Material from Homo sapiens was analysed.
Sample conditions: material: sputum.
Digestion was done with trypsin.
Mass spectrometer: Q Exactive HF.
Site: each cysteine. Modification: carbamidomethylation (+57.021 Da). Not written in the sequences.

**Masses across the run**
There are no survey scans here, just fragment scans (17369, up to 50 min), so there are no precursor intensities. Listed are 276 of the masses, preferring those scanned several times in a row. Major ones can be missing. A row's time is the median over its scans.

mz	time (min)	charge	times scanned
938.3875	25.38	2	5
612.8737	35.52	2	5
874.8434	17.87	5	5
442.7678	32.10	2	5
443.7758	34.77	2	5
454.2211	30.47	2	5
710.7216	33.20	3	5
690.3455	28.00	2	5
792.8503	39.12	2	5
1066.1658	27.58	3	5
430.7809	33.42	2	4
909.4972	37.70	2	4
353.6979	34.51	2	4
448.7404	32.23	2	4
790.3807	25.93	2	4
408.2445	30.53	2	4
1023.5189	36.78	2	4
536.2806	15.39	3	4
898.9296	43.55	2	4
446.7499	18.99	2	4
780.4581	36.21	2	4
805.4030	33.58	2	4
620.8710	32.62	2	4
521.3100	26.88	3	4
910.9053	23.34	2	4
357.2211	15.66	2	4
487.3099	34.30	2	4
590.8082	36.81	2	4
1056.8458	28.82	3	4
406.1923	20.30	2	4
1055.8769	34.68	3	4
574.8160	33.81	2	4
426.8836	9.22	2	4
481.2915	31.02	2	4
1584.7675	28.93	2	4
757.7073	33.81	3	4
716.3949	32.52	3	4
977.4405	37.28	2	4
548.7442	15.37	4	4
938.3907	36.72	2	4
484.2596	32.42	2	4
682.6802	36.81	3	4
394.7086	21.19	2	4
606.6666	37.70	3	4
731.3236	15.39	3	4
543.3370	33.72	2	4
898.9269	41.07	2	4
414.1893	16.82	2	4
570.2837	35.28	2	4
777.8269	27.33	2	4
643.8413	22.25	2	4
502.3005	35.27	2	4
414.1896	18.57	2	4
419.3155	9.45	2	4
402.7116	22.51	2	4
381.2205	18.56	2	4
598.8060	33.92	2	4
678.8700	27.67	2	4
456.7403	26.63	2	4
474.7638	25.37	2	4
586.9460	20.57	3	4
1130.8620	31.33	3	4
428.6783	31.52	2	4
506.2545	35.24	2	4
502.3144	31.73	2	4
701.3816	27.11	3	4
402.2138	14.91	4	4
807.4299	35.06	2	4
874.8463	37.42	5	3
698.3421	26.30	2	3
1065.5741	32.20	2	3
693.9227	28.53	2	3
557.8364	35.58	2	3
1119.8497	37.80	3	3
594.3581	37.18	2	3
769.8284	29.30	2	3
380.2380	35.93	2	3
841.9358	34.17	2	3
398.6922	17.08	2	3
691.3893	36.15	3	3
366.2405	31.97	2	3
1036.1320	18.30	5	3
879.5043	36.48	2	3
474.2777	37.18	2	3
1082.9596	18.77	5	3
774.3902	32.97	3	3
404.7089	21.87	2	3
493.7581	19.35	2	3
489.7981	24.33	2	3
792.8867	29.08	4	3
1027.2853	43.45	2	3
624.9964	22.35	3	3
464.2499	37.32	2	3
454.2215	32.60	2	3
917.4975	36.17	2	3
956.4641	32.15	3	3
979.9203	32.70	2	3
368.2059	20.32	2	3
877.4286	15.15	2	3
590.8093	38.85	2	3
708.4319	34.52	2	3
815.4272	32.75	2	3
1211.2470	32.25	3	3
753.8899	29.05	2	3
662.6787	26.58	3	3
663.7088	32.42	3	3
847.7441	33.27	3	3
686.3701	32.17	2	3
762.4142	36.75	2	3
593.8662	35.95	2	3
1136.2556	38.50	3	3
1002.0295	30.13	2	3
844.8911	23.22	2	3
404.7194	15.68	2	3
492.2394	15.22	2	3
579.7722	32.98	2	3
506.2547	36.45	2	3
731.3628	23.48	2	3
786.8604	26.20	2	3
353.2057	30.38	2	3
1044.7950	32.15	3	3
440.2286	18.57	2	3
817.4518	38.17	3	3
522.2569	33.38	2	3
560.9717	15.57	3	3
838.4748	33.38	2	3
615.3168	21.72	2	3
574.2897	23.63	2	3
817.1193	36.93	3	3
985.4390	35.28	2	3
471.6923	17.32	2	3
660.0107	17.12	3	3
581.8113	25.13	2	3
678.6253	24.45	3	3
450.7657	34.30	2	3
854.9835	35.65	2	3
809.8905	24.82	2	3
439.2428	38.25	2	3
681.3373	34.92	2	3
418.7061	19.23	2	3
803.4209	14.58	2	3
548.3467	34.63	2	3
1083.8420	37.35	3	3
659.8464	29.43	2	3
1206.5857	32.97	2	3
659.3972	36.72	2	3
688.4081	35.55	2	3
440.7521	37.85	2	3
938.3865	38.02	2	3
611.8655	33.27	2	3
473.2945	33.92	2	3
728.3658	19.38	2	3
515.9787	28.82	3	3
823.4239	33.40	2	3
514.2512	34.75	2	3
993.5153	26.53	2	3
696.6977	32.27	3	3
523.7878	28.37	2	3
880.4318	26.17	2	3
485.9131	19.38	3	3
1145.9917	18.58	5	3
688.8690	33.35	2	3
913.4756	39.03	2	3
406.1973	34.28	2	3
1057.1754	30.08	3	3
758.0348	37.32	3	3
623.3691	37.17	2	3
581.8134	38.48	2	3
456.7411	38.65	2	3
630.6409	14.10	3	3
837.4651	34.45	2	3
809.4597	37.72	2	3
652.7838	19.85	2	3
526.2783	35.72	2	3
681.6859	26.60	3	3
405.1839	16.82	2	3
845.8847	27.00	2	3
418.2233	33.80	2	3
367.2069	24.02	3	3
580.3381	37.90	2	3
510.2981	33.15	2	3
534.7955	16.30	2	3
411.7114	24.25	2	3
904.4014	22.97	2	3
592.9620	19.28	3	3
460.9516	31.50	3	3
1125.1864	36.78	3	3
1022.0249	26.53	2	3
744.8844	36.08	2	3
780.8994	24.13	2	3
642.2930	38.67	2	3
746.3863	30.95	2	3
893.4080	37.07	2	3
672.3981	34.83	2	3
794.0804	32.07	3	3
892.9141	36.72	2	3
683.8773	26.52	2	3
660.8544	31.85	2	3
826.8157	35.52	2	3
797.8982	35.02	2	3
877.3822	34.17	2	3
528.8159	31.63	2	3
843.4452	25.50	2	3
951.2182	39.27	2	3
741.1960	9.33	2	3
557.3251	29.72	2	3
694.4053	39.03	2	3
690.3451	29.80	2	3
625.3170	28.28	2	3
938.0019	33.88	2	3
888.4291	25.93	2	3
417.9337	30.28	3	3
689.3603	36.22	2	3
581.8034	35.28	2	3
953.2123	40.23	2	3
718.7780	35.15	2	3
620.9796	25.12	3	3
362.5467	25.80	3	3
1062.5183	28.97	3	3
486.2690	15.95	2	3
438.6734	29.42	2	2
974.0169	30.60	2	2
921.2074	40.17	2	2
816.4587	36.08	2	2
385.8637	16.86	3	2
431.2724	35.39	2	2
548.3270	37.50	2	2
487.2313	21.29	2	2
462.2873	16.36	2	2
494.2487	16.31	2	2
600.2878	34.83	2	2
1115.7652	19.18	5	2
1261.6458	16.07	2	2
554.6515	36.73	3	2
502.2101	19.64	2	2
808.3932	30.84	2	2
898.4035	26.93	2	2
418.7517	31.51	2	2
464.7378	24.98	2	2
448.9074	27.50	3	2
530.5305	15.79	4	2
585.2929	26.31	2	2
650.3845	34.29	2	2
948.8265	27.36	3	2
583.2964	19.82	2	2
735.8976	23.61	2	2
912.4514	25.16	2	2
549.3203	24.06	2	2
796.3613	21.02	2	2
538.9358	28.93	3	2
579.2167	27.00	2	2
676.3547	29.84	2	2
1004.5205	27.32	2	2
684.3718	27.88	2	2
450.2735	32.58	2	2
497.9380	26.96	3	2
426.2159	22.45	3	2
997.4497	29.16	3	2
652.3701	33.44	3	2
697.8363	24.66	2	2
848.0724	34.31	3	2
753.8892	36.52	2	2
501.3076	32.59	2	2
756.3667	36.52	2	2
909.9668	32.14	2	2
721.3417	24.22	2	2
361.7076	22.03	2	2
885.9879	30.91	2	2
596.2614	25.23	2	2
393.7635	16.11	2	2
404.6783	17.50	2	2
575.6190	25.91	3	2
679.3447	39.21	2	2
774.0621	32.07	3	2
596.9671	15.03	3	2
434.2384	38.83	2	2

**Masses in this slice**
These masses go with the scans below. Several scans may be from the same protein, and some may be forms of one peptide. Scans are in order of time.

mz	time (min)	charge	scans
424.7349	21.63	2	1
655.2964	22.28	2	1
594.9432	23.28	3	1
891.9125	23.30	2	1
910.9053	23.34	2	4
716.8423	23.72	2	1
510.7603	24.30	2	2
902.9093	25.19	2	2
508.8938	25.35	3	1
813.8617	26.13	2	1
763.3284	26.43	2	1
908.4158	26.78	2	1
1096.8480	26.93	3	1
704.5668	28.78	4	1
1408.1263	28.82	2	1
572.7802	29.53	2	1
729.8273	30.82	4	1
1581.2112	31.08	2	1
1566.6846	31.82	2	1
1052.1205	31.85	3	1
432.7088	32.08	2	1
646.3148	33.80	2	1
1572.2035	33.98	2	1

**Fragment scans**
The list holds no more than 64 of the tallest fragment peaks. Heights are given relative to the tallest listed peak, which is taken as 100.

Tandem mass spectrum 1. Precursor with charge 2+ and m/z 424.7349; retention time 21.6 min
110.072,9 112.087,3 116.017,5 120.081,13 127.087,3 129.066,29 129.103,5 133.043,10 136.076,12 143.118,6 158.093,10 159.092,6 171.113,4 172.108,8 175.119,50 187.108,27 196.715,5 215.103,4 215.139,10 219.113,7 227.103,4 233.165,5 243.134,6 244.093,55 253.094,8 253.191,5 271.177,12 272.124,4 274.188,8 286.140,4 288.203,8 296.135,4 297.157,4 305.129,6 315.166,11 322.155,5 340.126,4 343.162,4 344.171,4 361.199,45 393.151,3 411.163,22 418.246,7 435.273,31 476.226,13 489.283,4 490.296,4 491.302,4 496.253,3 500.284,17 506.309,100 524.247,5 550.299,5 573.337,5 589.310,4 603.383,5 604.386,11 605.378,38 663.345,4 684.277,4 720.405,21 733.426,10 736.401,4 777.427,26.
Fragment annotation:
- 175.119: y1 +R
- 288.203: y2 +I
- 435.273: y3 +F
- 506.309: y4 +A
- 605.378: y5 +V
- 720.405: y6 +D
- 777.427: y7 +G
- 129.066: b2 +AG
- 244.093: b3 +D
- 343.162: b4 +V
- 158.093: y1-NH3
- 271.177: y2-NH3
- 418.246: y3-NH3
- 489.283: y4-NH3
- 315.166: a4
- 143.118: internal-VA-CO
- 171.113: internal-VA
- 187.108: internal-DV-CO
- 215.103: internal-DV
- 219.113: internal-AF
- 272.124: internal-GDV
- 286.140: internal-DVA
- 112.087: immonium R-NH3
- 120.081: immonium F
Best hit: AGDVAFIR
Estimated probability: 99%
Protein: Lactotransferrin (LTF, P02788)

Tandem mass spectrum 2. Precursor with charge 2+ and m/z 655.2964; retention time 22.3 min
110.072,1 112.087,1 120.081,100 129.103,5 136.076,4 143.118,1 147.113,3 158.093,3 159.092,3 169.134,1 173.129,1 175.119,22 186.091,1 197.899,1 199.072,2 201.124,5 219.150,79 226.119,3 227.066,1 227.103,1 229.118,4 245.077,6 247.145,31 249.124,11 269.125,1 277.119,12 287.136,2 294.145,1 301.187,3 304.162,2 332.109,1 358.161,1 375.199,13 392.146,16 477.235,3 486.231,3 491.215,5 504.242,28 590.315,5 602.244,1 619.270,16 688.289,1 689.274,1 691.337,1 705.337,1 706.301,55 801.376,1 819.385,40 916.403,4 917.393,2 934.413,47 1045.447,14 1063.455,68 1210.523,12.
Fragment annotation:
- 175.119: y1 +R
- 304.162: y2 +E
- 375.199: y3 +A
- 504.242: y4 +E
- 619.270: y5 +D
- 706.301: y6 +S
- 819.385: y7 +L
- 934.413: y8 +D
- 1063.455: y9 +E
- 1210.523: y10 +F
- 247.145: b2 +VF
- 491.215: b4 +ED
- 691.337: b6 +LS
- 158.093: y1-NH3
- 287.136: y2-NH3
- 486.231: y4-H2O
- 602.244: y5-NH3
- 688.289: y6-H2O
- 689.274: y6-NH3
- 801.376: y7-H2O
- 916.403: y8-H2O
- 1045.447: y9-H2O
- 917.393: b8-H2O
- 219.150: a2
- 173.129: internal-LS-CO
- 201.124: internal-LS
- 227.066: internal-ED-H2O
- 229.118: internal-DL
- 245.077: internal-ED
- 249.124: internal-FE-CO
- 277.119: internal-FE
- 332.109: internal-SDE
- 358.161: internal-EDL
- 392.146: internal-FED
- 112.087: immonium R-NH3
- 120.081: immonium F
Best hit: VFEDLSDEAER
Estimated probability: 90%
Protein: Lactotransferrin (LTF, P02788)

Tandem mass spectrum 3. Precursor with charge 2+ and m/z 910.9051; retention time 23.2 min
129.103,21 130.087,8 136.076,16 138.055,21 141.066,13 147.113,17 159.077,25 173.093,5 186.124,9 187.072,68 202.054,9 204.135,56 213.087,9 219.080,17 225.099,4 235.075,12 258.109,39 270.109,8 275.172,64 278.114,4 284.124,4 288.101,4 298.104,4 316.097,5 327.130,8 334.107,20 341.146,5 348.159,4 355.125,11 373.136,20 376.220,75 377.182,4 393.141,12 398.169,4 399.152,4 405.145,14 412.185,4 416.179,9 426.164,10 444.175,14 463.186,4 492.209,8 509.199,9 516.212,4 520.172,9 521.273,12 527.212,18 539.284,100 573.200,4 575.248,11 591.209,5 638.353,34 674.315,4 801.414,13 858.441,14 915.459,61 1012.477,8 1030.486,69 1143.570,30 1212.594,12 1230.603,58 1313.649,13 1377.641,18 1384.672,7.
Fragment annotation:
- 147.113: y1 +K
- 204.135: y2 +G
- 275.172: y3 +A
- 376.220: y4 +T
- 539.284: y5 +Y
- 638.353: y6 +V
- 801.414: y7 +Y
- 858.441: y8 +G
- 915.459: y9 +G
- 1030.486: y10 +D
- 1143.570: y11 +L
- 1230.603: y12 +S
- 1377.641: y13 +M[Oxidation]
- 187.072: b2 +GE
- 258.109: b3 +A
- 373.136: b4 +D
- 444.175: b5 +A
- 591.209: b6 +M[Oxidation]
- 129.103: y1-H2O
- 130.087: y1-NH3
- 186.124: y2-H2O
- 521.273: y5-H2O
- 1012.477: y10-H2O
- 1212.594: y12-H2O
- 1313.649: y13-CH4SO
- 1384.672: y14-CH4SO
- 355.125: b4-H2O
- 426.164: b5-H2O
- 527.212: b6-CH4SO
- 573.200: b6-H2O
- 159.077: a2
- 416.179: a5
- 173.093: internal-TA
- 219.080: internal-AM[Oxidation]
- 235.075: internal-M[Oxidation]S
- 278.114: internal-GGY
- 334.107: internal-DAM[Oxidation]
- 348.159: internal-M[Oxidation]SL
- 377.182: internal-GGYV
- 393.141: internal-DGGY
- 405.145: internal-ADAM[Oxidation]
- 463.186: internal-M[Oxidation]SLD
- 136.076: immonium Y
Best hit: GEADAM[Oxidation]SLDGGYVYTAGK
Estimated probability: 99%
Protein: Lactotransferrin (LTF, P02788)

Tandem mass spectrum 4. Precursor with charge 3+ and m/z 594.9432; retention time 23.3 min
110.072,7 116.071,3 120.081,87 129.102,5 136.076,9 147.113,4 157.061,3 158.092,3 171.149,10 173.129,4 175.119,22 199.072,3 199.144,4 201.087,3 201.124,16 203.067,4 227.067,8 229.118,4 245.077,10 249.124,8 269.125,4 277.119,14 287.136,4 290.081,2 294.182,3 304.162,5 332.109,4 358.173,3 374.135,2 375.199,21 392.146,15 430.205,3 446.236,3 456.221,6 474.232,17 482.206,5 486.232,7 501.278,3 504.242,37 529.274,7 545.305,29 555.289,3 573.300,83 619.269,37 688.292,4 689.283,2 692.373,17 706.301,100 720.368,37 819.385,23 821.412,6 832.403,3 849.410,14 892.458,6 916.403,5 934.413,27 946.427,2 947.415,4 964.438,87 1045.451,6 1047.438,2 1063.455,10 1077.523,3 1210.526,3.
Relative to scan 2, this peptide measures about 473.23 Da heavier. Shared peaks include scan 2's y3, y4, y5, y6, y7, y8, y9 and y10. Moved by the same mass: scan 2's b2 to 720.368 (b6 here), b4 to 964.438 (b8 here).
Fragment annotation:
- 175.119: y1 +R
- 304.162: y2 +E
- 375.199: y3 +A
- 504.242: y4 +E
- 619.269: y5 +D
- 706.301: y6 +S
- 819.385: y7 +L
- 934.413: y8 +D
- 1063.455: y9 +E
- 1210.526: y10 +F
- 474.232: b4
- 573.300: b5 +V
- 720.368: b6 +F
- 849.410: b7 +E
- 964.438: b8 +D
- 1077.523: b9 +L
- 158.092: y1-NH3
- 287.136: y2-NH3
- 358.173: y3-NH3
- 486.232: y4-H2O
- 688.292: y6-H2O
- 916.403: y8-H2O
- 1045.451: y9-H2O
- 269.125: b2-NH3
- 456.221: b4-H2O
- 555.289: b5-H2O
- 946.427: b8-H2O
- 947.415: b8-NH3
- 446.236: a4
- 545.305: a5
- 692.373: a6
- 821.412: a7
- 173.129: internal-TV-CO
- 201.087: internal-EA
- 201.124: internal-TV
- 203.067: internal-SD
- 227.067: internal-ED-H2O
- 229.118: internal-DL
- 245.077: internal-ED
- 249.124: internal-FE-CO
- 277.119: internal-FE
- 332.109: internal-SDE
- 374.135: internal-FED-H2O
- 392.146: internal-FED
- 120.081: immonium F
Best hit: RESTVFEDLSDEAER
Estimated probability: 99%
Protein: Lactotransferrin (LTF, P02788)

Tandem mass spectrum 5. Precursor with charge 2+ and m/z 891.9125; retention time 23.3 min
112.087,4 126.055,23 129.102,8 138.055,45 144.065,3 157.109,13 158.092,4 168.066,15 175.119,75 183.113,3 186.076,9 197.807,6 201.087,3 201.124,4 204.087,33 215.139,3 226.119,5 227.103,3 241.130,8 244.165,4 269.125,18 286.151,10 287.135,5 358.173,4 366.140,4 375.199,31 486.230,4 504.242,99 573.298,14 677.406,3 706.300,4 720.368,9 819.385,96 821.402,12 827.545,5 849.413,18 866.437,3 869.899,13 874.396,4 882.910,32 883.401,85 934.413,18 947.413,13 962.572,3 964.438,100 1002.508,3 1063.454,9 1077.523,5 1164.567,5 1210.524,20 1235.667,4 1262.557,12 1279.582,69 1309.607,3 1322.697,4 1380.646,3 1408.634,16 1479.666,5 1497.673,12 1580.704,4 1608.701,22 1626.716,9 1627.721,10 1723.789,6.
The same neutral mass as scan 4, in a different charge state and at about the same time. The peaks in common include scan 4's y1, y3, y4, y6, y7, y8, y9 and y10.
Fragment annotation:
- 175.119: y1 +R
- 375.199: y3 +AE
- 504.242: y4 +E
- 706.300: y6 +SD
- 819.385: y7 +L
- 934.413: y8 +D
- 1063.454: y9 +E
- 1210.524: y10 +F
- 1497.673: y13 +STV
- 1626.716: y14 +E
- 286.151: b2 +RE
- 573.298: b5 +STV
- 720.368: b6 +F
- 849.413: b7 +E
- 964.438: b8 +D
- 1077.523: b9 +L
- 1279.582: b11 +SD
- 1408.634: b12 +E
- 1479.666: b13 +A
- 1608.701: b14 +E
- 157.109: y1-H2O
- 158.092: y1-NH3
- 287.135: y2-NH3
- 358.173: y3-NH3
- 486.230: y4-H2O
- 269.125: b2-NH3
- 947.413: b8-NH3
- 1262.557: b11-NH3
- 1580.704: a14
- 882.910: p-H2O(2+)
- 883.401: p-NH3(2+)
- 183.113: internal-TV-H2O
- 201.087: internal-EA
- 201.124: internal-TV
- 112.087: immonium R-NH3
- 1627.721: y14 13C
Best hit: RESTVFEDLSDEAER
Estimated probability: 99%
Protein: Lactotransferrin (LTF, P02788)

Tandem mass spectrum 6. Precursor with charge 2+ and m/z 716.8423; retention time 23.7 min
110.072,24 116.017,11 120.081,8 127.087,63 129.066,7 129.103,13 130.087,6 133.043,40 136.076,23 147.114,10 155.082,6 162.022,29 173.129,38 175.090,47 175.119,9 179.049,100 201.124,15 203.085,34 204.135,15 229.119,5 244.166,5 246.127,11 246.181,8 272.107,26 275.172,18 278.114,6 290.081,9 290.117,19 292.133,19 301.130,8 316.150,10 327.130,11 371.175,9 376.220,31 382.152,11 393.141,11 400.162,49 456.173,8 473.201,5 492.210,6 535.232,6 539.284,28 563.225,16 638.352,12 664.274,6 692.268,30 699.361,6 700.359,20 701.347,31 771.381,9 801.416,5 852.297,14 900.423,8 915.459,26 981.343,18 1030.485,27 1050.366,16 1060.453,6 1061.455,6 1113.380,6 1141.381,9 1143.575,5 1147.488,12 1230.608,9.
Relative to scan 3, this peptide measures about 388.13 Da lighter. Shared peaks include that scan's y4, y5, y6, y7, y9, y10, y11 and y12. Moved by the same mass: scan 3's b6 to 203.085 (b2 here).
Fragment annotation:
- 147.114: y1 +K
- 204.135: y2 +G
- 275.172: y3 +A
- 376.220: y4 +T
- 539.284: y5 +Y
- 638.352: y6 +V
- 801.416: y7 +Y
- 915.459: y9 +GG
- 1030.485: y10 +D
- 1143.575: y11 +L
- 1230.608: y12 +S
- 203.085: b2 +AM
- 290.117: b3 +S
- 129.103: y1-H2O
- 130.087: y1-NH3
- 272.107: b3-H2O
- 175.090: a2
- 278.114: internal-GGY
- 316.150: internal-SLD
- 393.141: internal-DGGY
- 136.076: immonium Y
Best hit: AMSLDGGYVYTAGK
Estimated probability: 99%
Protein: Lactotransferrin (LTF, P02788)

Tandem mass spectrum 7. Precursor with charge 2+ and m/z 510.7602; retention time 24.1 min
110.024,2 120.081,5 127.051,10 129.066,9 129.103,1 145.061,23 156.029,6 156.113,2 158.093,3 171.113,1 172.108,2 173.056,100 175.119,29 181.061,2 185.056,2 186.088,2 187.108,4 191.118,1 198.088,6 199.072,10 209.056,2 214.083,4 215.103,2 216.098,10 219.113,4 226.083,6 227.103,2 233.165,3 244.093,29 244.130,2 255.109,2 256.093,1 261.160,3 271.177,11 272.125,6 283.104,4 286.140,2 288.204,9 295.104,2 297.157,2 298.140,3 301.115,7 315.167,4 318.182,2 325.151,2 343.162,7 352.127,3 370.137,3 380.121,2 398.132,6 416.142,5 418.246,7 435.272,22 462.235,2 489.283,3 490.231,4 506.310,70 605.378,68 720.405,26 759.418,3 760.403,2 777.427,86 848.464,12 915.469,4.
Compared with scan 1, this peptide measures about 172.05 Da heavier. Recurring here: scan 1's y1, y2, y3, y4, y5, y6 and y7. Moved by the same mass: that scan's b2 to 301.115 (b4 here), b3 to 416.142 (b5 here).
Fragment annotation:
- 175.119: y1 +R
- 288.204: y2 +I
- 435.272: y3 +F
- 506.310: y4 +A
- 605.378: y5 +V
- 720.405: y6 +D
- 777.427: y7 +G
- 848.464: y8 +A
- 173.056: b2 +DG
- 244.093: b3 +A
- 301.115: b4 +G
- 416.142: b5 +D
- 158.093: y1-NH3
- 271.177: y2-NH3
- 418.246: y3-NH3
- 489.283: y4-NH3
- 759.418: y7-H2O
- 760.403: y7-NH3
- 226.083: b3-H2O
- 283.104: b4-H2O
- 398.132: b5-H2O
- 145.061: a2
- 216.098: a3
- 129.066: internal-GA
- 171.113: internal-VA
- 186.088: internal-GAG
- 187.108: internal-DV-CO
- 191.118: internal-AF-CO
- 215.103: internal-DV
- 219.113: internal-AF
- 233.165: internal-FI-CO
- 261.160: internal-FI
- 272.125: internal-GDV
- 286.140: internal-DVA
- 318.182: internal-VAF
- 343.162: internal-AGDV
- 120.081: immonium F
Best hit: DGAGDVAFIR
Estimated probability: 99%
Protein: Lactotransferrin (LTF, P02788)

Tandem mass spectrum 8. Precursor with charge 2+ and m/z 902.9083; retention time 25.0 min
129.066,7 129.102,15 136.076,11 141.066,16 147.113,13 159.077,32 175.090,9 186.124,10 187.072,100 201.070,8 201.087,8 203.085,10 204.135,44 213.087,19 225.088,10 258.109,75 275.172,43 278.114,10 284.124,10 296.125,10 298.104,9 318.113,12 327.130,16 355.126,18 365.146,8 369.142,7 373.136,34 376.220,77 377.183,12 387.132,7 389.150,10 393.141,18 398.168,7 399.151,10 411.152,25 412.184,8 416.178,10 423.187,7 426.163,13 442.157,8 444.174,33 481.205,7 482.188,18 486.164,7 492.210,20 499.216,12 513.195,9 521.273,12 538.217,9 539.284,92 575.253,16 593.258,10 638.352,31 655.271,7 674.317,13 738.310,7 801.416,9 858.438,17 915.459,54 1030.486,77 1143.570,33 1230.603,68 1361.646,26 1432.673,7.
Compared with scan 3, this peptide measures about 15.99 Da lighter. The peaks in common include scan 3's y5, y6, y7, y8, y9, y10, y11 and y12. Shifted by that mass: scan 3's y13 to 1361.646.
Fragment annotation:
- 147.113: y1 +K
- 204.135: y2 +G
- 275.172: y3 +A
- 376.220: y4 +T
- 539.284: y5 +Y
- 638.352: y6 +V
- 801.416: y7 +Y
- 858.438: y8 +G
- 915.459: y9 +G
- 1030.486: y10 +D
- 1143.570: y11 +L
- 1230.603: y12 +S
- 1361.646: y13 +M
- 1432.673: y14 +A
- 187.072: b2 +GE
- 258.109: b3 +A
- 373.136: b4 +D
- 444.174: b5 +A
- 129.102: y1-H2O
- 186.124: y2-H2O
- 521.273: y5-H2O
- 355.126: b4-H2O
- 426.163: b5-H2O
- 159.077: a2
- 416.178: a5
- 129.066: internal-AG
- 175.090: internal-AM-CO
- 201.087: internal-EA
- 203.085: internal-AM
- 278.114: internal-GGY
- 318.113: internal-DAM
- 377.183: internal-GGYV
- 389.150: internal-ADAM
- 393.141: internal-DGGY
- 136.076: immonium Y
Best hit: GEADAMSLDGGYVYTAGK
Estimated probability: 99%
Protein: Lactotransferrin (LTF, P02788)

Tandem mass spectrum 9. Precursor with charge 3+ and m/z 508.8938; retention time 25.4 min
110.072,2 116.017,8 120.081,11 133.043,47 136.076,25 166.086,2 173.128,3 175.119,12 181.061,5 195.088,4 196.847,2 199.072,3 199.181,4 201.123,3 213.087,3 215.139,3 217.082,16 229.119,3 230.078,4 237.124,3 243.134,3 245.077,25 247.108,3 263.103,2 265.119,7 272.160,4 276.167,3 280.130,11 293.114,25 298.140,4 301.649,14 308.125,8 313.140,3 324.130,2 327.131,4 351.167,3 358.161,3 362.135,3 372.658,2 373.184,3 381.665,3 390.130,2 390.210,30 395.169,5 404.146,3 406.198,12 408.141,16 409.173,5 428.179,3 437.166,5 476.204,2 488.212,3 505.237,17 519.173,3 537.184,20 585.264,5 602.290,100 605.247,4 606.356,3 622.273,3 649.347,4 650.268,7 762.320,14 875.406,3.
Fragment annotation:
- 175.119: y1 +R
- 276.167: y2 +T
- 390.210: y3 +N
- 505.237: y4 +D
- 602.290: y5 +P
- 301.649: y5(2+)
- 762.320: y6 +C
- 381.665: y6(2+)
- 875.406: y7 +L
- 245.077: b2 +DE
- 408.141: b3 +Y
- 537.184: b4 +E
- 650.268: b5 +L
- 373.184: y3-NH3
- 488.212: y4-NH3
- 585.264: y5-NH3
- 372.658: y6-H2O(2+)
- 390.130: b3-H2O
- 519.173: b4-H2O
- 217.082: a2
- 622.273: a5
- 213.087: internal-PD
- 215.139: internal-EL-CO
- 230.078: internal-DN
- 243.134: internal-EL
- 265.119: internal-EY-CO
- 293.114: internal-EY
- 327.131: internal-PDN
- 406.198: internal-YEL
- 428.179: internal-PDNT
- 133.043: immonium C(cam)
- 136.076: immonium Y
Best hit: DEYELLCPDNTR
Estimated probability: 99%
Protein: Lactotransferrin (LTF, P02788)

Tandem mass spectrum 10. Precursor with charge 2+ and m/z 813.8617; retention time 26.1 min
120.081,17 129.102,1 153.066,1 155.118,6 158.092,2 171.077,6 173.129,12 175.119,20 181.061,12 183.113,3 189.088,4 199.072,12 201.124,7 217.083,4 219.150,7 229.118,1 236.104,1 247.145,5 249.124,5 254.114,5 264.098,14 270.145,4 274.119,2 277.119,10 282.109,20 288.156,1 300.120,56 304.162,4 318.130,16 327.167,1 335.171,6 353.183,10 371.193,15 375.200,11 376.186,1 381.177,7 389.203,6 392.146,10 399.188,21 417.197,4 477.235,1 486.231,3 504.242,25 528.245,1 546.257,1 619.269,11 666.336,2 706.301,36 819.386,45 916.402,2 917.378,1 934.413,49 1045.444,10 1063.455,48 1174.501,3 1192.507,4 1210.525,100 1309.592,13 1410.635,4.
Against scan 4, this peptide measures about 156.10 Da lighter. Shared peaks include that scan's y3, y4, y5, y6, y7, y8, y9 and y10. Shifted by that mass: scan 4's b4 to 318.130 (b3 here), b5 to 417.197 (b4 here).
Fragment annotation:
- 175.119: y1 +R
- 304.162: y2 +E
- 375.200: y3 +A
- 504.242: y4 +E
- 619.269: y5 +D
- 706.301: y6 +S
- 819.386: y7 +L
- 934.413: y8 +D
- 1063.455: y9 +E
- 1210.525: y10 +F
- 1309.592: y11 +V
- 1410.635: y12 +T
- 217.083: b2 +ES
- 318.130: b3 +T
- 417.197: b4 +V
- 158.092: y1-NH3
- 486.231: y4-H2O
- 916.402: y8-H2O
- 917.378: y8-NH3
- 1045.444: y9-H2O
- 1192.507: y10-H2O
- 199.072: b2-H2O
- 300.120: b3-H2O
- 399.188: b4-H2O
- 546.257: b5-H2O
- 189.088: a2
- 389.203: a4
- 173.129: internal-TV-CO
- 183.113: internal-TV-H2O
- 201.124: internal-TV
- 219.150: internal-VF-CO
- 229.118: internal-DL
- 247.145: internal-VF
- 249.124: internal-FE-CO
- 270.145: internal-STV-H2O
- 277.119: internal-FE
- 288.156: internal-STV
- 376.186: internal-VFE
- 392.146: internal-FED
- 477.235: internal-TVFE
- 120.081: immonium F
Best hit: ESTVFEDLSDEAER
Estimated probability: 99%
Protein: Lactotransferrin (LTF, P02788)

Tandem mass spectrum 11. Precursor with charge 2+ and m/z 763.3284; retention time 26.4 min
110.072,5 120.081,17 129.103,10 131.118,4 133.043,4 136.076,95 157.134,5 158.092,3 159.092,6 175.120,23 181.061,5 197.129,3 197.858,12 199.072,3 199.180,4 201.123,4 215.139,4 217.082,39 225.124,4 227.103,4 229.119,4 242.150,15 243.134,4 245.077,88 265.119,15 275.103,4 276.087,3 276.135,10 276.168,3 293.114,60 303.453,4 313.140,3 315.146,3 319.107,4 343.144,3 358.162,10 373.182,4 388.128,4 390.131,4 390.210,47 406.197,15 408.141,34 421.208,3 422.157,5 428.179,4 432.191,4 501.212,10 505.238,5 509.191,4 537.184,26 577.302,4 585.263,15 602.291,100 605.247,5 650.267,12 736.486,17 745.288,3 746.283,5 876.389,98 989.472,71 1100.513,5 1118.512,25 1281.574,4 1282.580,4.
Fragment annotation: none
Best hit: unknown

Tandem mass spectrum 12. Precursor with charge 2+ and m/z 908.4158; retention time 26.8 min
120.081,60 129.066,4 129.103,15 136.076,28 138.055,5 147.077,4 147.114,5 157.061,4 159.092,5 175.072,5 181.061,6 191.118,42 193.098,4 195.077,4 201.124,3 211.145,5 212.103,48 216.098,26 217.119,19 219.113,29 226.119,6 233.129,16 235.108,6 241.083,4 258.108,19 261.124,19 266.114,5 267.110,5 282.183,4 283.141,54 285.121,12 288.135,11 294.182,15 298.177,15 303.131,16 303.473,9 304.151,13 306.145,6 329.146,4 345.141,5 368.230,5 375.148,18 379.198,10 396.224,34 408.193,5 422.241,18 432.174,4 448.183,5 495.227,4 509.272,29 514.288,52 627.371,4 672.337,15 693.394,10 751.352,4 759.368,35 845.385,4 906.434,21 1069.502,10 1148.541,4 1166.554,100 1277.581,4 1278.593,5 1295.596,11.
Fragment annotation:
- 147.114: y1 +K
- 294.182: y2 +F
- 422.241: y4 +GA
- 509.272: y5 +S
- 672.337: y6 +Y
- 759.368: y7 +S
- 906.434: y8 +F
- 1069.502: y9 +Y
- 1166.554: y10 +P
- 1295.596: y11 +E
- 219.113: b2 +AF
- 306.145: b3 +S
- 129.103: y1-H2O
- 1148.541: y10-H2O
- 1277.581: y11-H2O
- 288.135: b3-H2O
- 191.118: a2
- 129.066: internal-GA
- 147.077: internal-SS-CO
- 157.061: internal-SS-H2O
- 175.072: internal-SS
- 216.098: internal-SQ
- 233.129: internal-PY-CO
- 235.108: internal-FS
- 258.108: internal-QE
- 261.124: internal-PY
- 285.121: internal-SSQ-H2O
- 303.131: internal-SSQ
- 345.141: internal-SQE
- 408.193: internal-PYF
- 432.174: internal-SSQE
- 495.227: internal-PYFS
- 120.081: immonium F
- 136.076: immonium Y
- 1278.593: y11-H2O 13C
Best hit: AFSSQEPYFSYSGAFK
Estimated probability: 99%
Protein: Lactotransferrin (LTF, P02788)

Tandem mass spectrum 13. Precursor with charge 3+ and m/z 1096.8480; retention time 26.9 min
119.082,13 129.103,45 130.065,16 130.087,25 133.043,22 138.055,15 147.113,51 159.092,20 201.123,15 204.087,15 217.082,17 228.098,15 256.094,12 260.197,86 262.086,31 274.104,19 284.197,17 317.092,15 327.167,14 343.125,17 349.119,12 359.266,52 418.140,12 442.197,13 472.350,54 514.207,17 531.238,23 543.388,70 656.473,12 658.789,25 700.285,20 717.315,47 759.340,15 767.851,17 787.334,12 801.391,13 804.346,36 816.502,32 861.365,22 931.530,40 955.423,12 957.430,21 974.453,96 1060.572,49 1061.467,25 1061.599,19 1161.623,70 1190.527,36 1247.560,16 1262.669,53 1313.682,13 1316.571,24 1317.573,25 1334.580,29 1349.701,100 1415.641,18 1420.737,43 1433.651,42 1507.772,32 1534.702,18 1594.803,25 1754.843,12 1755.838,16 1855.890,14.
Fragment annotation:
- 147.113: y1 +K
- 260.197: y2 +L
- 359.266: y3 +V
- 472.350: y4 +L
- 543.388: y5 +A
- 656.473: y6 +I
- 816.502: y7 +C
- 931.530: y8 +D
- 1060.572: y9 +E
- 1161.623: y10 +T
- 1262.669: y11 +T
- 1349.701: y12 +S
- 1420.737: y13 +A
- 1507.772: y14 +S
- 1594.803: y15 +S
- 1754.843: y16 +C
- 1855.890: y17 +T
- 531.238: b4
- 717.315: b5 +W
- 804.346: b6 +S
- 861.365: b7 +G
- 974.453: b8 +L
- 1190.527: b10 +SE
- 1247.560: b11 +G
- 1334.580: b12 +S
- 1433.651: b13 +V
- 1534.702: b14 +T
- 767.851: b14(2+)
- 129.103: y1-H2O
- 130.087: y1-NH3
- 514.207: b4-NH3
- 700.285: b5-NH3
- 957.430: b8-NH3
- 1316.571: b12-H2O
- 658.789: b12-H2O(2+)
- 1415.641: b13-H2O
- 759.340: b14-NH3(2+)
- 201.123: internal-LS
- 217.082: internal-SE
- 256.094: internal-SEG-H2O
- 262.086: internal-TC
- 274.104: internal-SEG
- 284.197: internal-ALV
- 349.119: internal-TCS
- 133.043: immonium C(cam)
- 159.092: immonium W
- 1317.573: b12-H2O 13C
- 1755.838: y16 13C
Best hit: KCNQWSGLSEGSVTCSSASTTEDCIALVLK
Estimated probability: 99%
Protein: Lactotransferrin (LTF, P02788)

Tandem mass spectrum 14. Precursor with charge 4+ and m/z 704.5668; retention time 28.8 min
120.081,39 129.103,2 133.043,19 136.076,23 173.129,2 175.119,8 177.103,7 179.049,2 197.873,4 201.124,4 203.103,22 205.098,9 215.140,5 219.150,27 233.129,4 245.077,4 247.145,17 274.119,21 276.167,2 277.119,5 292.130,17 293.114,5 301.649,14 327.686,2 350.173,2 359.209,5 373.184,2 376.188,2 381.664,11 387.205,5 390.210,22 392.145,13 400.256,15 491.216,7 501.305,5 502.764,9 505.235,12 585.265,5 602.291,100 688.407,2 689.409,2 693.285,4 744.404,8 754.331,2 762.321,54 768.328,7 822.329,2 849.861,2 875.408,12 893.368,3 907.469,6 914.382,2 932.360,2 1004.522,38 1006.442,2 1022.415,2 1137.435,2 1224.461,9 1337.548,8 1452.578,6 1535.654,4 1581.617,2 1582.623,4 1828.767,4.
Compared with scan 9, this peptide measures about 1290.58 Da heavier. Recurring here: that scan's y2, y3, y4, y5, y5(2+), y6, y6(2+) and y7. Moved by the same mass: scan 9's b2 to 1535.654 (b13 here).
Fragment annotation:
- 175.119: y1 +R
- 276.167: y2 +T
- 390.210: y3 +N
- 505.235: y4 +D
- 602.291: y5 +P
- 301.649: y5(2+)
- 762.321: y6 +C
- 381.664: y6(2+)
- 875.408: y7 +L
- 247.145: b2 +VF
- 376.188: b3 +E
- 491.216: b4 +D
- 1006.442: b9
- 1535.654: b13
- 768.328: b13(2+)
- 849.861: b14(2+) +Y
- 914.382: b15(2+) +E
- 373.184: y3-NH3
- 585.265: y5-NH3
- 219.150: a2
- 173.129: internal-LS-CO
- 201.124: internal-LS
- 245.077: internal-ED
- 277.119: internal-FE
- 293.114: internal-EY
- 387.205: internal-LLC
- 392.145: internal-FED
- 120.081: immonium F
- 133.043: immonium C(cam)
- 136.076: immonium Y
Best hit: VFEDLSDEAERDEYELLCPDNTR
Estimated probability: 99%
Protein: Lactotransferrin (LTF, P02788)

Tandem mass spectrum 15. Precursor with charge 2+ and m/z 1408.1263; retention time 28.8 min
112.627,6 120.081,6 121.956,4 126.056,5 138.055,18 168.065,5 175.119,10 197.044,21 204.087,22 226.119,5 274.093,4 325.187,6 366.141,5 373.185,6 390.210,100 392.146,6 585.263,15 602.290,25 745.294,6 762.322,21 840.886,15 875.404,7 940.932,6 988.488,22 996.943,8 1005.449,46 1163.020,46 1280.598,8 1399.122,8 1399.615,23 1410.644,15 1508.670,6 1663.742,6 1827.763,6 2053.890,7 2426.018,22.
The same neutral mass as scan 14, at another charge and at about the same time. The peaks in common include scan 14's y1, y3, y5, y6 and y7.
Fragment annotation:
- 175.119: y1 +R
- 390.210: y3 +NT
- 602.290: y5 +PD
- 762.322: y6 +C
- 875.404: y7 +L
- 988.488: y8 +L
- 1280.598: y10 +YE
- 840.886: y13(2+) +RDE
- 940.932: y15(2+) +AE
- 1005.449: y16(2+) +E
- 1163.020: y19(2+) +LSD
- 1827.763: b15
- 2426.018: b20
- 373.185: y3-NH3
- 585.263: y5-NH3
- 745.294: y6-NH3
- 1663.742: y13-NH3
- 996.943: y16-NH3(2+)
- 1399.122: p-H2O(2+)
- 1399.615: p-NH3(2+)
- 392.146: internal-FED
- 120.081: immonium F
Best hit: VFEDLSDEAERDEYELLCPDNTR
Estimated probability: 99%
Protein: Lactotransferrin (LTF, P02788)

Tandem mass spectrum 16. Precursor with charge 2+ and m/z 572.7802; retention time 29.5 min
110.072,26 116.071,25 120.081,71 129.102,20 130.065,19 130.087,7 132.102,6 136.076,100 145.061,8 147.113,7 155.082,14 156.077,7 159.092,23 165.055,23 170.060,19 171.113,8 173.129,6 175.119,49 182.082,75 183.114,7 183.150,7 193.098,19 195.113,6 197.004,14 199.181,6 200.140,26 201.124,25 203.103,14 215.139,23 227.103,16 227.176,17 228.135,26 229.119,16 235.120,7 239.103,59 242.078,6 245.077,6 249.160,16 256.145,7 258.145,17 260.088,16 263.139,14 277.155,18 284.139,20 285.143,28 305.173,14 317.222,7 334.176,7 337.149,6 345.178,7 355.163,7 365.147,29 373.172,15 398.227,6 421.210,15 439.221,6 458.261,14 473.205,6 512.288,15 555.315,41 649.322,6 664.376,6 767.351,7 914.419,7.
Fragment annotation:
- 182.082: y1 +Y
- 239.103: y2 +G
- 229.119: b2 +ID
- 373.172: b4 +SG
- 649.322: b6 +LY
- 365.147: y4-H2O
- 355.163: b4-H2O
- 201.124: a2
- 345.178: a4
- 242.078: internal-DSG-H2O
- 258.145: internal-SGL
- 260.088: internal-DSG
- 334.176: internal-GLY
- 421.210: internal-SGLY
- 136.076: immonium Y
Best hit: IDSGLYLGSGY
Estimated probability: 99%
Protein: Lactotransferrin (LTF, P02788)

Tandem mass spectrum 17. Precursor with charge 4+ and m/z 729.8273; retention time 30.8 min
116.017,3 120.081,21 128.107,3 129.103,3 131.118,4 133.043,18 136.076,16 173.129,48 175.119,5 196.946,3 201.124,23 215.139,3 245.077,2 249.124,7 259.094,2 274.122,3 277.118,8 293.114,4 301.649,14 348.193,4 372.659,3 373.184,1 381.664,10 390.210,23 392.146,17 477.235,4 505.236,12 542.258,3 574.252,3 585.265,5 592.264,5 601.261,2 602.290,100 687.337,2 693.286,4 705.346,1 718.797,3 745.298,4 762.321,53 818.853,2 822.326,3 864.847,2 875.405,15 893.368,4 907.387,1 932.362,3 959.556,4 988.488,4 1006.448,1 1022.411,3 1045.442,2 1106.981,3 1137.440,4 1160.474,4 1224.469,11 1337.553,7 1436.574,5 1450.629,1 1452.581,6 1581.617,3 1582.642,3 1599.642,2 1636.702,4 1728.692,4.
Relative to scan 14, the neutral mass is about 101.04 Da heavier. Shared peaks include scan 14's y1, y3, y4, y5, y5(2+), y6, y6(2+) and y7. Moved by the same mass, divided by the ion's charge: scan 14's b2 to 348.193 (b3 here), b3 to 477.235 (b4 here), b4 to 592.264 (b5 here), b13 to 1636.702 (b14 here), b13(2+) to 818.853 (b14(2+) here).
Fragment annotation:
- 175.119: y1 +R
- 390.210: y3 +NT
- 505.236: y4 +D
- 602.290: y5 +P
- 301.649: y5(2+)
- 762.321: y6 +C
- 381.664: y6(2+)
- 875.405: y7 +L
- 988.488: y8 +L
- 201.124: b2 +TV
- 348.193: b3 +F
- 477.235: b4 +E
- 592.264: b5 +D
- 705.346: b6 +L
- 1636.702: b14
- 818.853: b14(2+)
- 373.184: y3-NH3
- 585.265: y5-NH3
- 745.298: y6-NH3
- 372.659: y6-H2O(2+)
- 574.252: b5-H2O
- 687.337: b6-H2O
- 173.129: a2
- 245.077: internal-ED
- 249.124: internal-FE-CO
- 274.122: internal-LC
- 277.118: internal-FE
- 293.114: internal-EY
- 392.146: internal-FED
- 120.081: immonium F
- 133.043: immonium C(cam)
- 136.076: immonium Y
Best hit: TVFEDLSDEAERDEYELLCPDNTR
Estimated probability: 99%
Protein: Lactotransferrin (LTF, P02788)

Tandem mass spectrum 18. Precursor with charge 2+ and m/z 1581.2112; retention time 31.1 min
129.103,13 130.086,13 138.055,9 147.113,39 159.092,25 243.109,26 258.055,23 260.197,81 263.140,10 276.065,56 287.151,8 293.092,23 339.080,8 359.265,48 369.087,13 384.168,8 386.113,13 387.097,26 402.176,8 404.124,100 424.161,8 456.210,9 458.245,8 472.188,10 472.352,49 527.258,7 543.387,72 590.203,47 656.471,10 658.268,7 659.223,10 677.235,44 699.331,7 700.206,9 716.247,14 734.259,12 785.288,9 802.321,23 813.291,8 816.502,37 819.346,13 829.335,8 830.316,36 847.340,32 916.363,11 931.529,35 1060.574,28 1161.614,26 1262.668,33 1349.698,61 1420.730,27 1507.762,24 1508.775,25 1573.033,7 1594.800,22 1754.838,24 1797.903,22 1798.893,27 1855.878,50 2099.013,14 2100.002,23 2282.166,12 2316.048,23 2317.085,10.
Relative to scan 13, this peptide measures about 127.11 Da lighter. Shared peaks include that scan's y10, y11, y12, y13, y14, y15, y16 and y17. Shifted by that mass: scan 13's b4 to 404.124 (b3 here), b5 to 590.203 (b4 here), b6 to 677.235 (b5 here), b7 to 734.259 (b6 here), b8 to 847.340 (b7 here).
Fragment annotation:
- 147.113: y1 +K
- 260.197: y2 +L
- 359.265: y3 +V
- 472.352: y4 +L
- 543.387: y5 +A
- 656.471: y6 +I
- 816.502: y7 +C
- 931.529: y8 +D
- 1060.574: y9 +E
- 1161.614: y10 +T
- 1262.668: y11 +T
- 1349.698: y12 +S
- 1420.730: y13 +A
- 1507.762: y14 +S
- 1594.800: y15 +S
- 1754.838: y16 +C
- 1855.878: y17 +T
- 2099.013: y20 +GSV
- 276.065: b2 +CN[Deamidated]
- 404.124: b3 +Q
- 590.203: b4 +W
- 677.235: b5 +S
- 734.259: b6 +G
- 847.340: b7 +L
- 129.103: y1-H2O
- 130.086: y1-NH3
- 258.055: b2-H2O
- 386.113: b3-H2O
- 387.097: b3-NH3
- 659.223: b5-H2O
- 716.247: b6-H2O
- 829.335: b7-H2O
- 830.316: b7-NH3
- 916.363: b8-H2O
- 819.346: a7
- 384.168: internal-QWS-H2O
- 402.176: internal-QWS
- 458.245: internal-CIAL
- 159.092: immonium W
- 1508.775: y14 13C
- 2100.002: y20 13C
Best hit: CN[Deamidated]QWSGLSEGSVTCSSASTTEDCIALVLK
Estimated probability: 70%
Other contenders: CNQ[Deamidated]WSGLSEGSVTCSSASTTEDCIALVLK (prob. 30%)
Protein: Lactotransferrin (LTF, P02788)

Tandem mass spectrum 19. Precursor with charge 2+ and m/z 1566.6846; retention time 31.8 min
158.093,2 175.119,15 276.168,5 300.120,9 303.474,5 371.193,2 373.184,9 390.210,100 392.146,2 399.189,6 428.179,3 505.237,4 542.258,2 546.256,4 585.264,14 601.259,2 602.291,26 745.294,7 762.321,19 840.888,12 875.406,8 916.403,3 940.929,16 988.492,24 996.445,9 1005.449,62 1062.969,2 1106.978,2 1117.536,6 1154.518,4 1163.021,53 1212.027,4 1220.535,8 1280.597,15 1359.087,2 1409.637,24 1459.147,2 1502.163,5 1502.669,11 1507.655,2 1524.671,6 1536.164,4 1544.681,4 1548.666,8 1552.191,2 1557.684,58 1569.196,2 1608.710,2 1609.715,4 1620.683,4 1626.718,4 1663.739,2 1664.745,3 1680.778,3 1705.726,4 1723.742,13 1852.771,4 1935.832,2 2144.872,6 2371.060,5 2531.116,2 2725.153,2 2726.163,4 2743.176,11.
Against scan 17, this peptide measures about 216.07 Da heavier. Shared peaks include that scan's y1, y3, y4, y5, y6, y7 and y8. Moved by the same mass: scan 17's b14 to 1852.771 (b16 here).
Fragment annotation:
- 175.119: y1 +R
- 276.168: y2 +T
- 390.210: y3 +N
- 505.237: y4 +D
- 602.291: y5 +P
- 762.321: y6 +C
- 875.406: y7 +L
- 988.492: y8 +L
- 1117.536: y9 +E
- 1280.597: y10 +Y
- 1409.637: y11 +E
- 1524.671: y12 +D
- 1680.778: y13 +R
- 840.888: y13(2+)
- 940.929: y15(2+) +AE
- 1005.449: y16(2+) +E
- 1062.969: y17(2+) +D
- 1163.021: y19(2+) +LS
- 1220.535: y20(2+) +D
- 1502.163: y25(2+)
- 1608.710: b14
- 1723.742: b15 +D
- 1852.771: b16 +E
- 2144.872: b18 +YE
- 2371.060: b20 +LL
- 2743.176: b23 +CPD
- 158.093: y1-NH3
- 373.184: y3-NH3
- 585.264: y5-NH3
- 745.294: y6-NH3
- 1663.739: y13-NH3
- 996.445: y16-H2O(2+)
- 1154.518: y19-NH3(2+)
- 1212.027: y20-NH3(2+)
- 300.120: b3-H2O
- 399.189: b4-H2O
- 546.256: b5-H2O
- 1705.726: b15-H2O
- 2725.153: b23-H2O
- 1557.684: p-H2O(2+)
- 392.146: internal-FED
- 428.179: internal-PDNT
- 1502.669: y25(2+) 13C
- 1664.745: y13-NH3 13C
- 2726.163: b23-H2O 13C
Best hit: ESTVFEDLSDEAERDEYELLCPDNTR
Estimated probability: 99%
Protein: Lactotransferrin (LTF, P02788)

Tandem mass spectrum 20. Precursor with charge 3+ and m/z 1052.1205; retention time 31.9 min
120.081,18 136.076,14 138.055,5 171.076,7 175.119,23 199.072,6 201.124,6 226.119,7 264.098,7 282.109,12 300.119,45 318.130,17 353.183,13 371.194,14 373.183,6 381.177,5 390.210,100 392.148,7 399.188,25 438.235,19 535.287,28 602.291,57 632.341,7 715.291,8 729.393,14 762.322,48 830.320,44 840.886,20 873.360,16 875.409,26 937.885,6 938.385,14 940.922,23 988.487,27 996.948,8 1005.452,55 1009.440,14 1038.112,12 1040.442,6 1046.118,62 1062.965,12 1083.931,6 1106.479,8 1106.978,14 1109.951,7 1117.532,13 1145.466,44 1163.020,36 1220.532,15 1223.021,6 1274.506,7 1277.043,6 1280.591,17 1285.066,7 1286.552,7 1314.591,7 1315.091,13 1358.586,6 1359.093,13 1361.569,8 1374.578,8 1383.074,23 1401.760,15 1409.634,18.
Against scan 19, this peptide measures about 21.99 Da heavier. Shared peaks include that scan's y10, y11, y13(2+), y15(2+), y16(2+), y17(2+), y19(2+) and y20(2+).
Fragment annotation:
- 175.119: y1 +R
- 390.210: y3 +NT
- 602.291: y5 +PD
- 762.322: y6 +C
- 875.409: y7 +L
- 988.487: y8 +L
- 1117.532: y9 +E
- 1280.591: y10 +Y
- 1409.634: y11 +E
- 840.886: y13(2+) +RD
- 940.922: y15(2+) +AE
- 1005.452: y16(2+) +E
- 1062.965: y17(2+) +D
- 1106.479: y18(2+) +S
- 1163.020: y19(2+) +L
- 1220.532: y20(2+) +D
- 1285.066: y21(2+) +E
- 1358.586: y22(2+) +F
- 715.291: b6
- 830.320: b7 +D
- 1145.466: b10 +LSD
- 1274.506: b11 +E
- 873.360: b15(2+)
- 937.885: b16(2+) +E
- 1083.931: b18(2+) +YE
- 1277.043: b21(2+) +LLC
- 1383.074: b23(2+) +PD
- 373.183: y3-NH3
- 996.948: y16-NH3(2+)
- 1374.578: b23-NH3(2+)
- 1046.118: p-H2O(3+)
- 201.124: internal-TV
- 392.148: internal-FED
- 120.081: immonium F
- 136.076: immonium Y
- 1106.978: y18(2+) 13C
- 1359.093: y22(2+) 13C
Best hit: ESTVFEDLSDEAERDEYELLCPDNTR with a sodium ion in place of a proton (+21.982 Da); the site is not settled
Estimated probability: 90%
Protein: Lactotransferrin (LTF, P02788)

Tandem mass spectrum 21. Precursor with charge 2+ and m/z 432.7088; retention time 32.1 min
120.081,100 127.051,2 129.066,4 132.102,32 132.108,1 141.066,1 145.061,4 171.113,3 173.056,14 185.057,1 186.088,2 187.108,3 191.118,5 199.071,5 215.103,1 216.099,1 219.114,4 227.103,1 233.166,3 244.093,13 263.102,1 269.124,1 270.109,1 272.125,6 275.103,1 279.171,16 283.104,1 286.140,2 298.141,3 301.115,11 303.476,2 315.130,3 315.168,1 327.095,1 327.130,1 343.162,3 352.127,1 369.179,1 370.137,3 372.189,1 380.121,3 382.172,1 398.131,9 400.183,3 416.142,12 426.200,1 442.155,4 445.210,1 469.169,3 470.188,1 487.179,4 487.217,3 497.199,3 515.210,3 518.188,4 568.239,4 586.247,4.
Relative to scan 7, this peptide measures about 156.10 Da lighter. Shared peaks include that scan's b2, b3, b4 and b5. Moved by the same mass: that scan's y2 to 132.102 (y1 here), y3 to 279.171 (y2 here).
Fragment annotation:
- 132.102: y1 +I
- 279.171: y2 +F
- 173.056: b2 +DG
- 244.093: b3 +A
- 301.115: b4 +G
- 416.142: b5 +D
- 515.210: b6 +V
- 586.247: b7 +A
- 283.104: b4-H2O
- 398.131: b5-H2O
- 497.199: b6-H2O
- 568.239: b7-H2O
- 145.061: a2
- 216.099: a3
- 487.217: a6
- 129.066: internal-GA
- 171.113: internal-VA
- 186.088: internal-GAG
- 187.108: internal-DV-CO
- 191.118: internal-AF-CO
- 215.103: internal-DV
- 219.114: internal-AF
- 272.125: internal-GDV
- 286.140: internal-DVA
- 343.162: internal-AGDV
- 120.081: immonium F
Best hit: DGAGDVAFI
Estimated probability: 99%
Protein: Lactotransferrin (LTF, P02788)

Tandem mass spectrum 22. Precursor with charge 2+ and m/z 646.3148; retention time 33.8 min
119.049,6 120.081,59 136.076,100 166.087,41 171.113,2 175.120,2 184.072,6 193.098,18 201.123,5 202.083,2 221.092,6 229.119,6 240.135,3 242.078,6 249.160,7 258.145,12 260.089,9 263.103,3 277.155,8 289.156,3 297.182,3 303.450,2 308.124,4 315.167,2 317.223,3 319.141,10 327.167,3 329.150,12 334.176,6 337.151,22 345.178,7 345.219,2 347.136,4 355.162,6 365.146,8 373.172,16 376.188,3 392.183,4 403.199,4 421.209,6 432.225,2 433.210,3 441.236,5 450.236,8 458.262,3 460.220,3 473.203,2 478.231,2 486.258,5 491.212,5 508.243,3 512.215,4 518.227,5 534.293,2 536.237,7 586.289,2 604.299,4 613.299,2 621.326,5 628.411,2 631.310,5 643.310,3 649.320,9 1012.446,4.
Compared with scan 16, this peptide measures about 147.07 Da heavier. Shared peaks include that scan's b2, b4 and b6. Moved by the same mass: that scan's y1 to 329.150 (y2 here).
Fragment annotation:
- 166.087: y1 +F
- 329.150: y2 +Y
- 473.203: y4 +SG
- 643.310: y6 +LG
- 229.119: b2 +ID
- 373.172: b4 +SG
- 486.258: b5 +L
- 649.320: b6 +Y
- 512.215: y5-H2O
- 355.162: b4-H2O
- 631.310: b6-H2O
- 201.123: a2
- 345.178: a4
- 458.262: a5
- 621.326: a6
- 171.113: internal-GL
- 184.072: internal-GSG-H2O
- 193.098: internal-GY-CO
- 202.083: internal-GSG
- 221.092: internal-GY
- 240.135: internal-SGL-H2O
- 242.078: internal-DSG-H2O
- 249.160: internal-LY-CO
- 258.145: internal-SGL
- 260.089: internal-DSG
- 277.155: internal-LY
- 308.124: internal-SGY
- 315.167: internal-LGSG
- 334.176: internal-GLY
- 365.146: internal-GSGY
- 421.209: internal-SGLY
- 120.081: immonium F
- 136.076: immonium Y
Best hit: IDSGLYLGSGYF
Estimated probability: 99%
Protein: Lactotransferrin (LTF, P02788)

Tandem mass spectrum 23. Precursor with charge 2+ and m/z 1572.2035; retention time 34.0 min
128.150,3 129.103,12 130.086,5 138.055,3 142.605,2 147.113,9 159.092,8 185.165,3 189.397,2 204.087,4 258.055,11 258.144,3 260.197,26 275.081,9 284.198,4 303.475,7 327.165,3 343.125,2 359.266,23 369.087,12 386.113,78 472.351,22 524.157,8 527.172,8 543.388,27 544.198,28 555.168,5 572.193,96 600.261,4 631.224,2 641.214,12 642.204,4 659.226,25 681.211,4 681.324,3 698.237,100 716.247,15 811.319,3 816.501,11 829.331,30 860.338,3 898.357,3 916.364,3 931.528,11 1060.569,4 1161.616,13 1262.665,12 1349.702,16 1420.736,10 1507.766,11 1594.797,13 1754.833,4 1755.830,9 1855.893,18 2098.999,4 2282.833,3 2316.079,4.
Compared with scan 13, the neutral mass is about 145.13 Da lighter. Recurring here: scan 13's y10, y11, y12, y13, y14, y15, y16 and y17. Shifted by that mass: scan 13's b4 to 386.113 (b3 here), b5 to 572.193 (b4 here), b6 to 659.226 (b5 here), b7 to 716.247 (b6 here), b8 to 829.331 (b7 here).
Fragment annotation:
- 147.113: y1 +K
- 260.197: y2 +L
- 359.266: y3 +V
- 472.351: y4 +L
- 543.388: y5 +A
- 816.501: y7 +CI
- 931.528: y8 +D
- 1060.569: y9 +E
- 1161.616: y10 +T
- 1262.665: y11 +T
- 1349.702: y12 +S
- 1420.736: y13 +A
- 1507.766: y14 +S
- 1594.797: y15 +S
- 1754.833: y16 +C
- 1855.893: y17 +T
- 2098.999: y20 +GSV
- 275.081: b2 +CN
- 386.113: b3 +Q[Ammonia-loss]
- 572.193: b4 +W
- 659.226: b5 +S
- 716.247: b6 +G
- 829.331: b7 +L
- 916.364: b8 +S
- 129.103: y1-H2O
- 130.086: y1-NH3
- 258.055: b2-NH3
- 369.087: b3-NH3
- 555.168: b4-NH3
- 641.214: b5-H2O
- 642.204: b5-NH3
- 698.237: b6-H2O
- 811.319: b7-H2O
- 898.357: b8-H2O
- 544.198: a4
- 258.144: internal-SGL
- 284.198: internal-ALV
- 159.092: immonium W
- 1755.830: y16 13C
Best hit: CNQ[Ammonia-loss]WSGLSEGSVTCSSASTTEDCIALVLK
Estimated probability: 55%
Other contenders: CN[Ammonia-loss]QWSGLSEGSVTCSSASTTEDCIALVLK (prob. 20%)
Protein: Lactotransferrin (LTF, P02788), if the peptide is right

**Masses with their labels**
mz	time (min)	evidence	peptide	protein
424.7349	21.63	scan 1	AGDVAFIR	LTF
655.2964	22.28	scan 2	VFEDLSDEAER	LTF
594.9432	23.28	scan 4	RESTVFEDLSDEAER	LTF
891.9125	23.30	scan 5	RESTVFEDLSDEAER	LTF
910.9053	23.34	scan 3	GEADAM[Oxidation]SLDGGYVYTAGK	LTF
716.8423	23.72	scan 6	AMSLDGGYVYTAGK	LTF
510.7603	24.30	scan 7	DGAGDVAFIR	LTF
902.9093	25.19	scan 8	GEADAMSLDGGYVYTAGK	LTF
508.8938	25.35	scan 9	DEYELLCPDNTR	LTF
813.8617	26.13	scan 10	ESTVFEDLSDEAER	LTF
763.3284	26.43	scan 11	unlabelled	-
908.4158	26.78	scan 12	AFSSQEPYFSYSGAFK	LTF
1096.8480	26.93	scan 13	KCNQWSGLSEGSVTCSSASTTEDCIALVLK	LTF
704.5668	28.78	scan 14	VFEDLSDEAERDEYELLCPDNTR	LTF
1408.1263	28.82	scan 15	VFEDLSDEAERDEYELLCPDNTR	LTF
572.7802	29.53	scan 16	IDSGLYLGSGY	LTF
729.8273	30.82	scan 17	TVFEDLSDEAERDEYELLCPDNTR	LTF
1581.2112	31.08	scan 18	CN[Deamidated]QWSGLSEGSVTCSSASTTEDCIALVLK (site uncertain)	LTF
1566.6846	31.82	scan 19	ESTVFEDLSDEAERDEYELLCPDNTR	LTF
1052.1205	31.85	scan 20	ESTVFEDLSDEAERDEYELLCPDNTR plus a sodium ion in place of a proton (+21.982 Da), site not determined	LTF
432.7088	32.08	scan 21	DGAGDVAFI	LTF
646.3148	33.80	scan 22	IDSGLYLGSGYF	LTF
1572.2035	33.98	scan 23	CNQ[Ammonia-loss]WSGLSEGSVTCSSASTTEDCIALVLK (uncertain)	LTF, if the peptide is right

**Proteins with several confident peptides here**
- Scans 1, 2, 3, 4, 5, 6, 7, 8, 9, 10, 12, 13, 14, 15, 16, 17, 18, 19, 20, 21 and 22: 17 peptides of Lactotransferrin (LTF, P02788). These scans cover residues 201-216, 220-255, 333-344 and 376-423 of its 710 residues. Scan 23 may belong here too.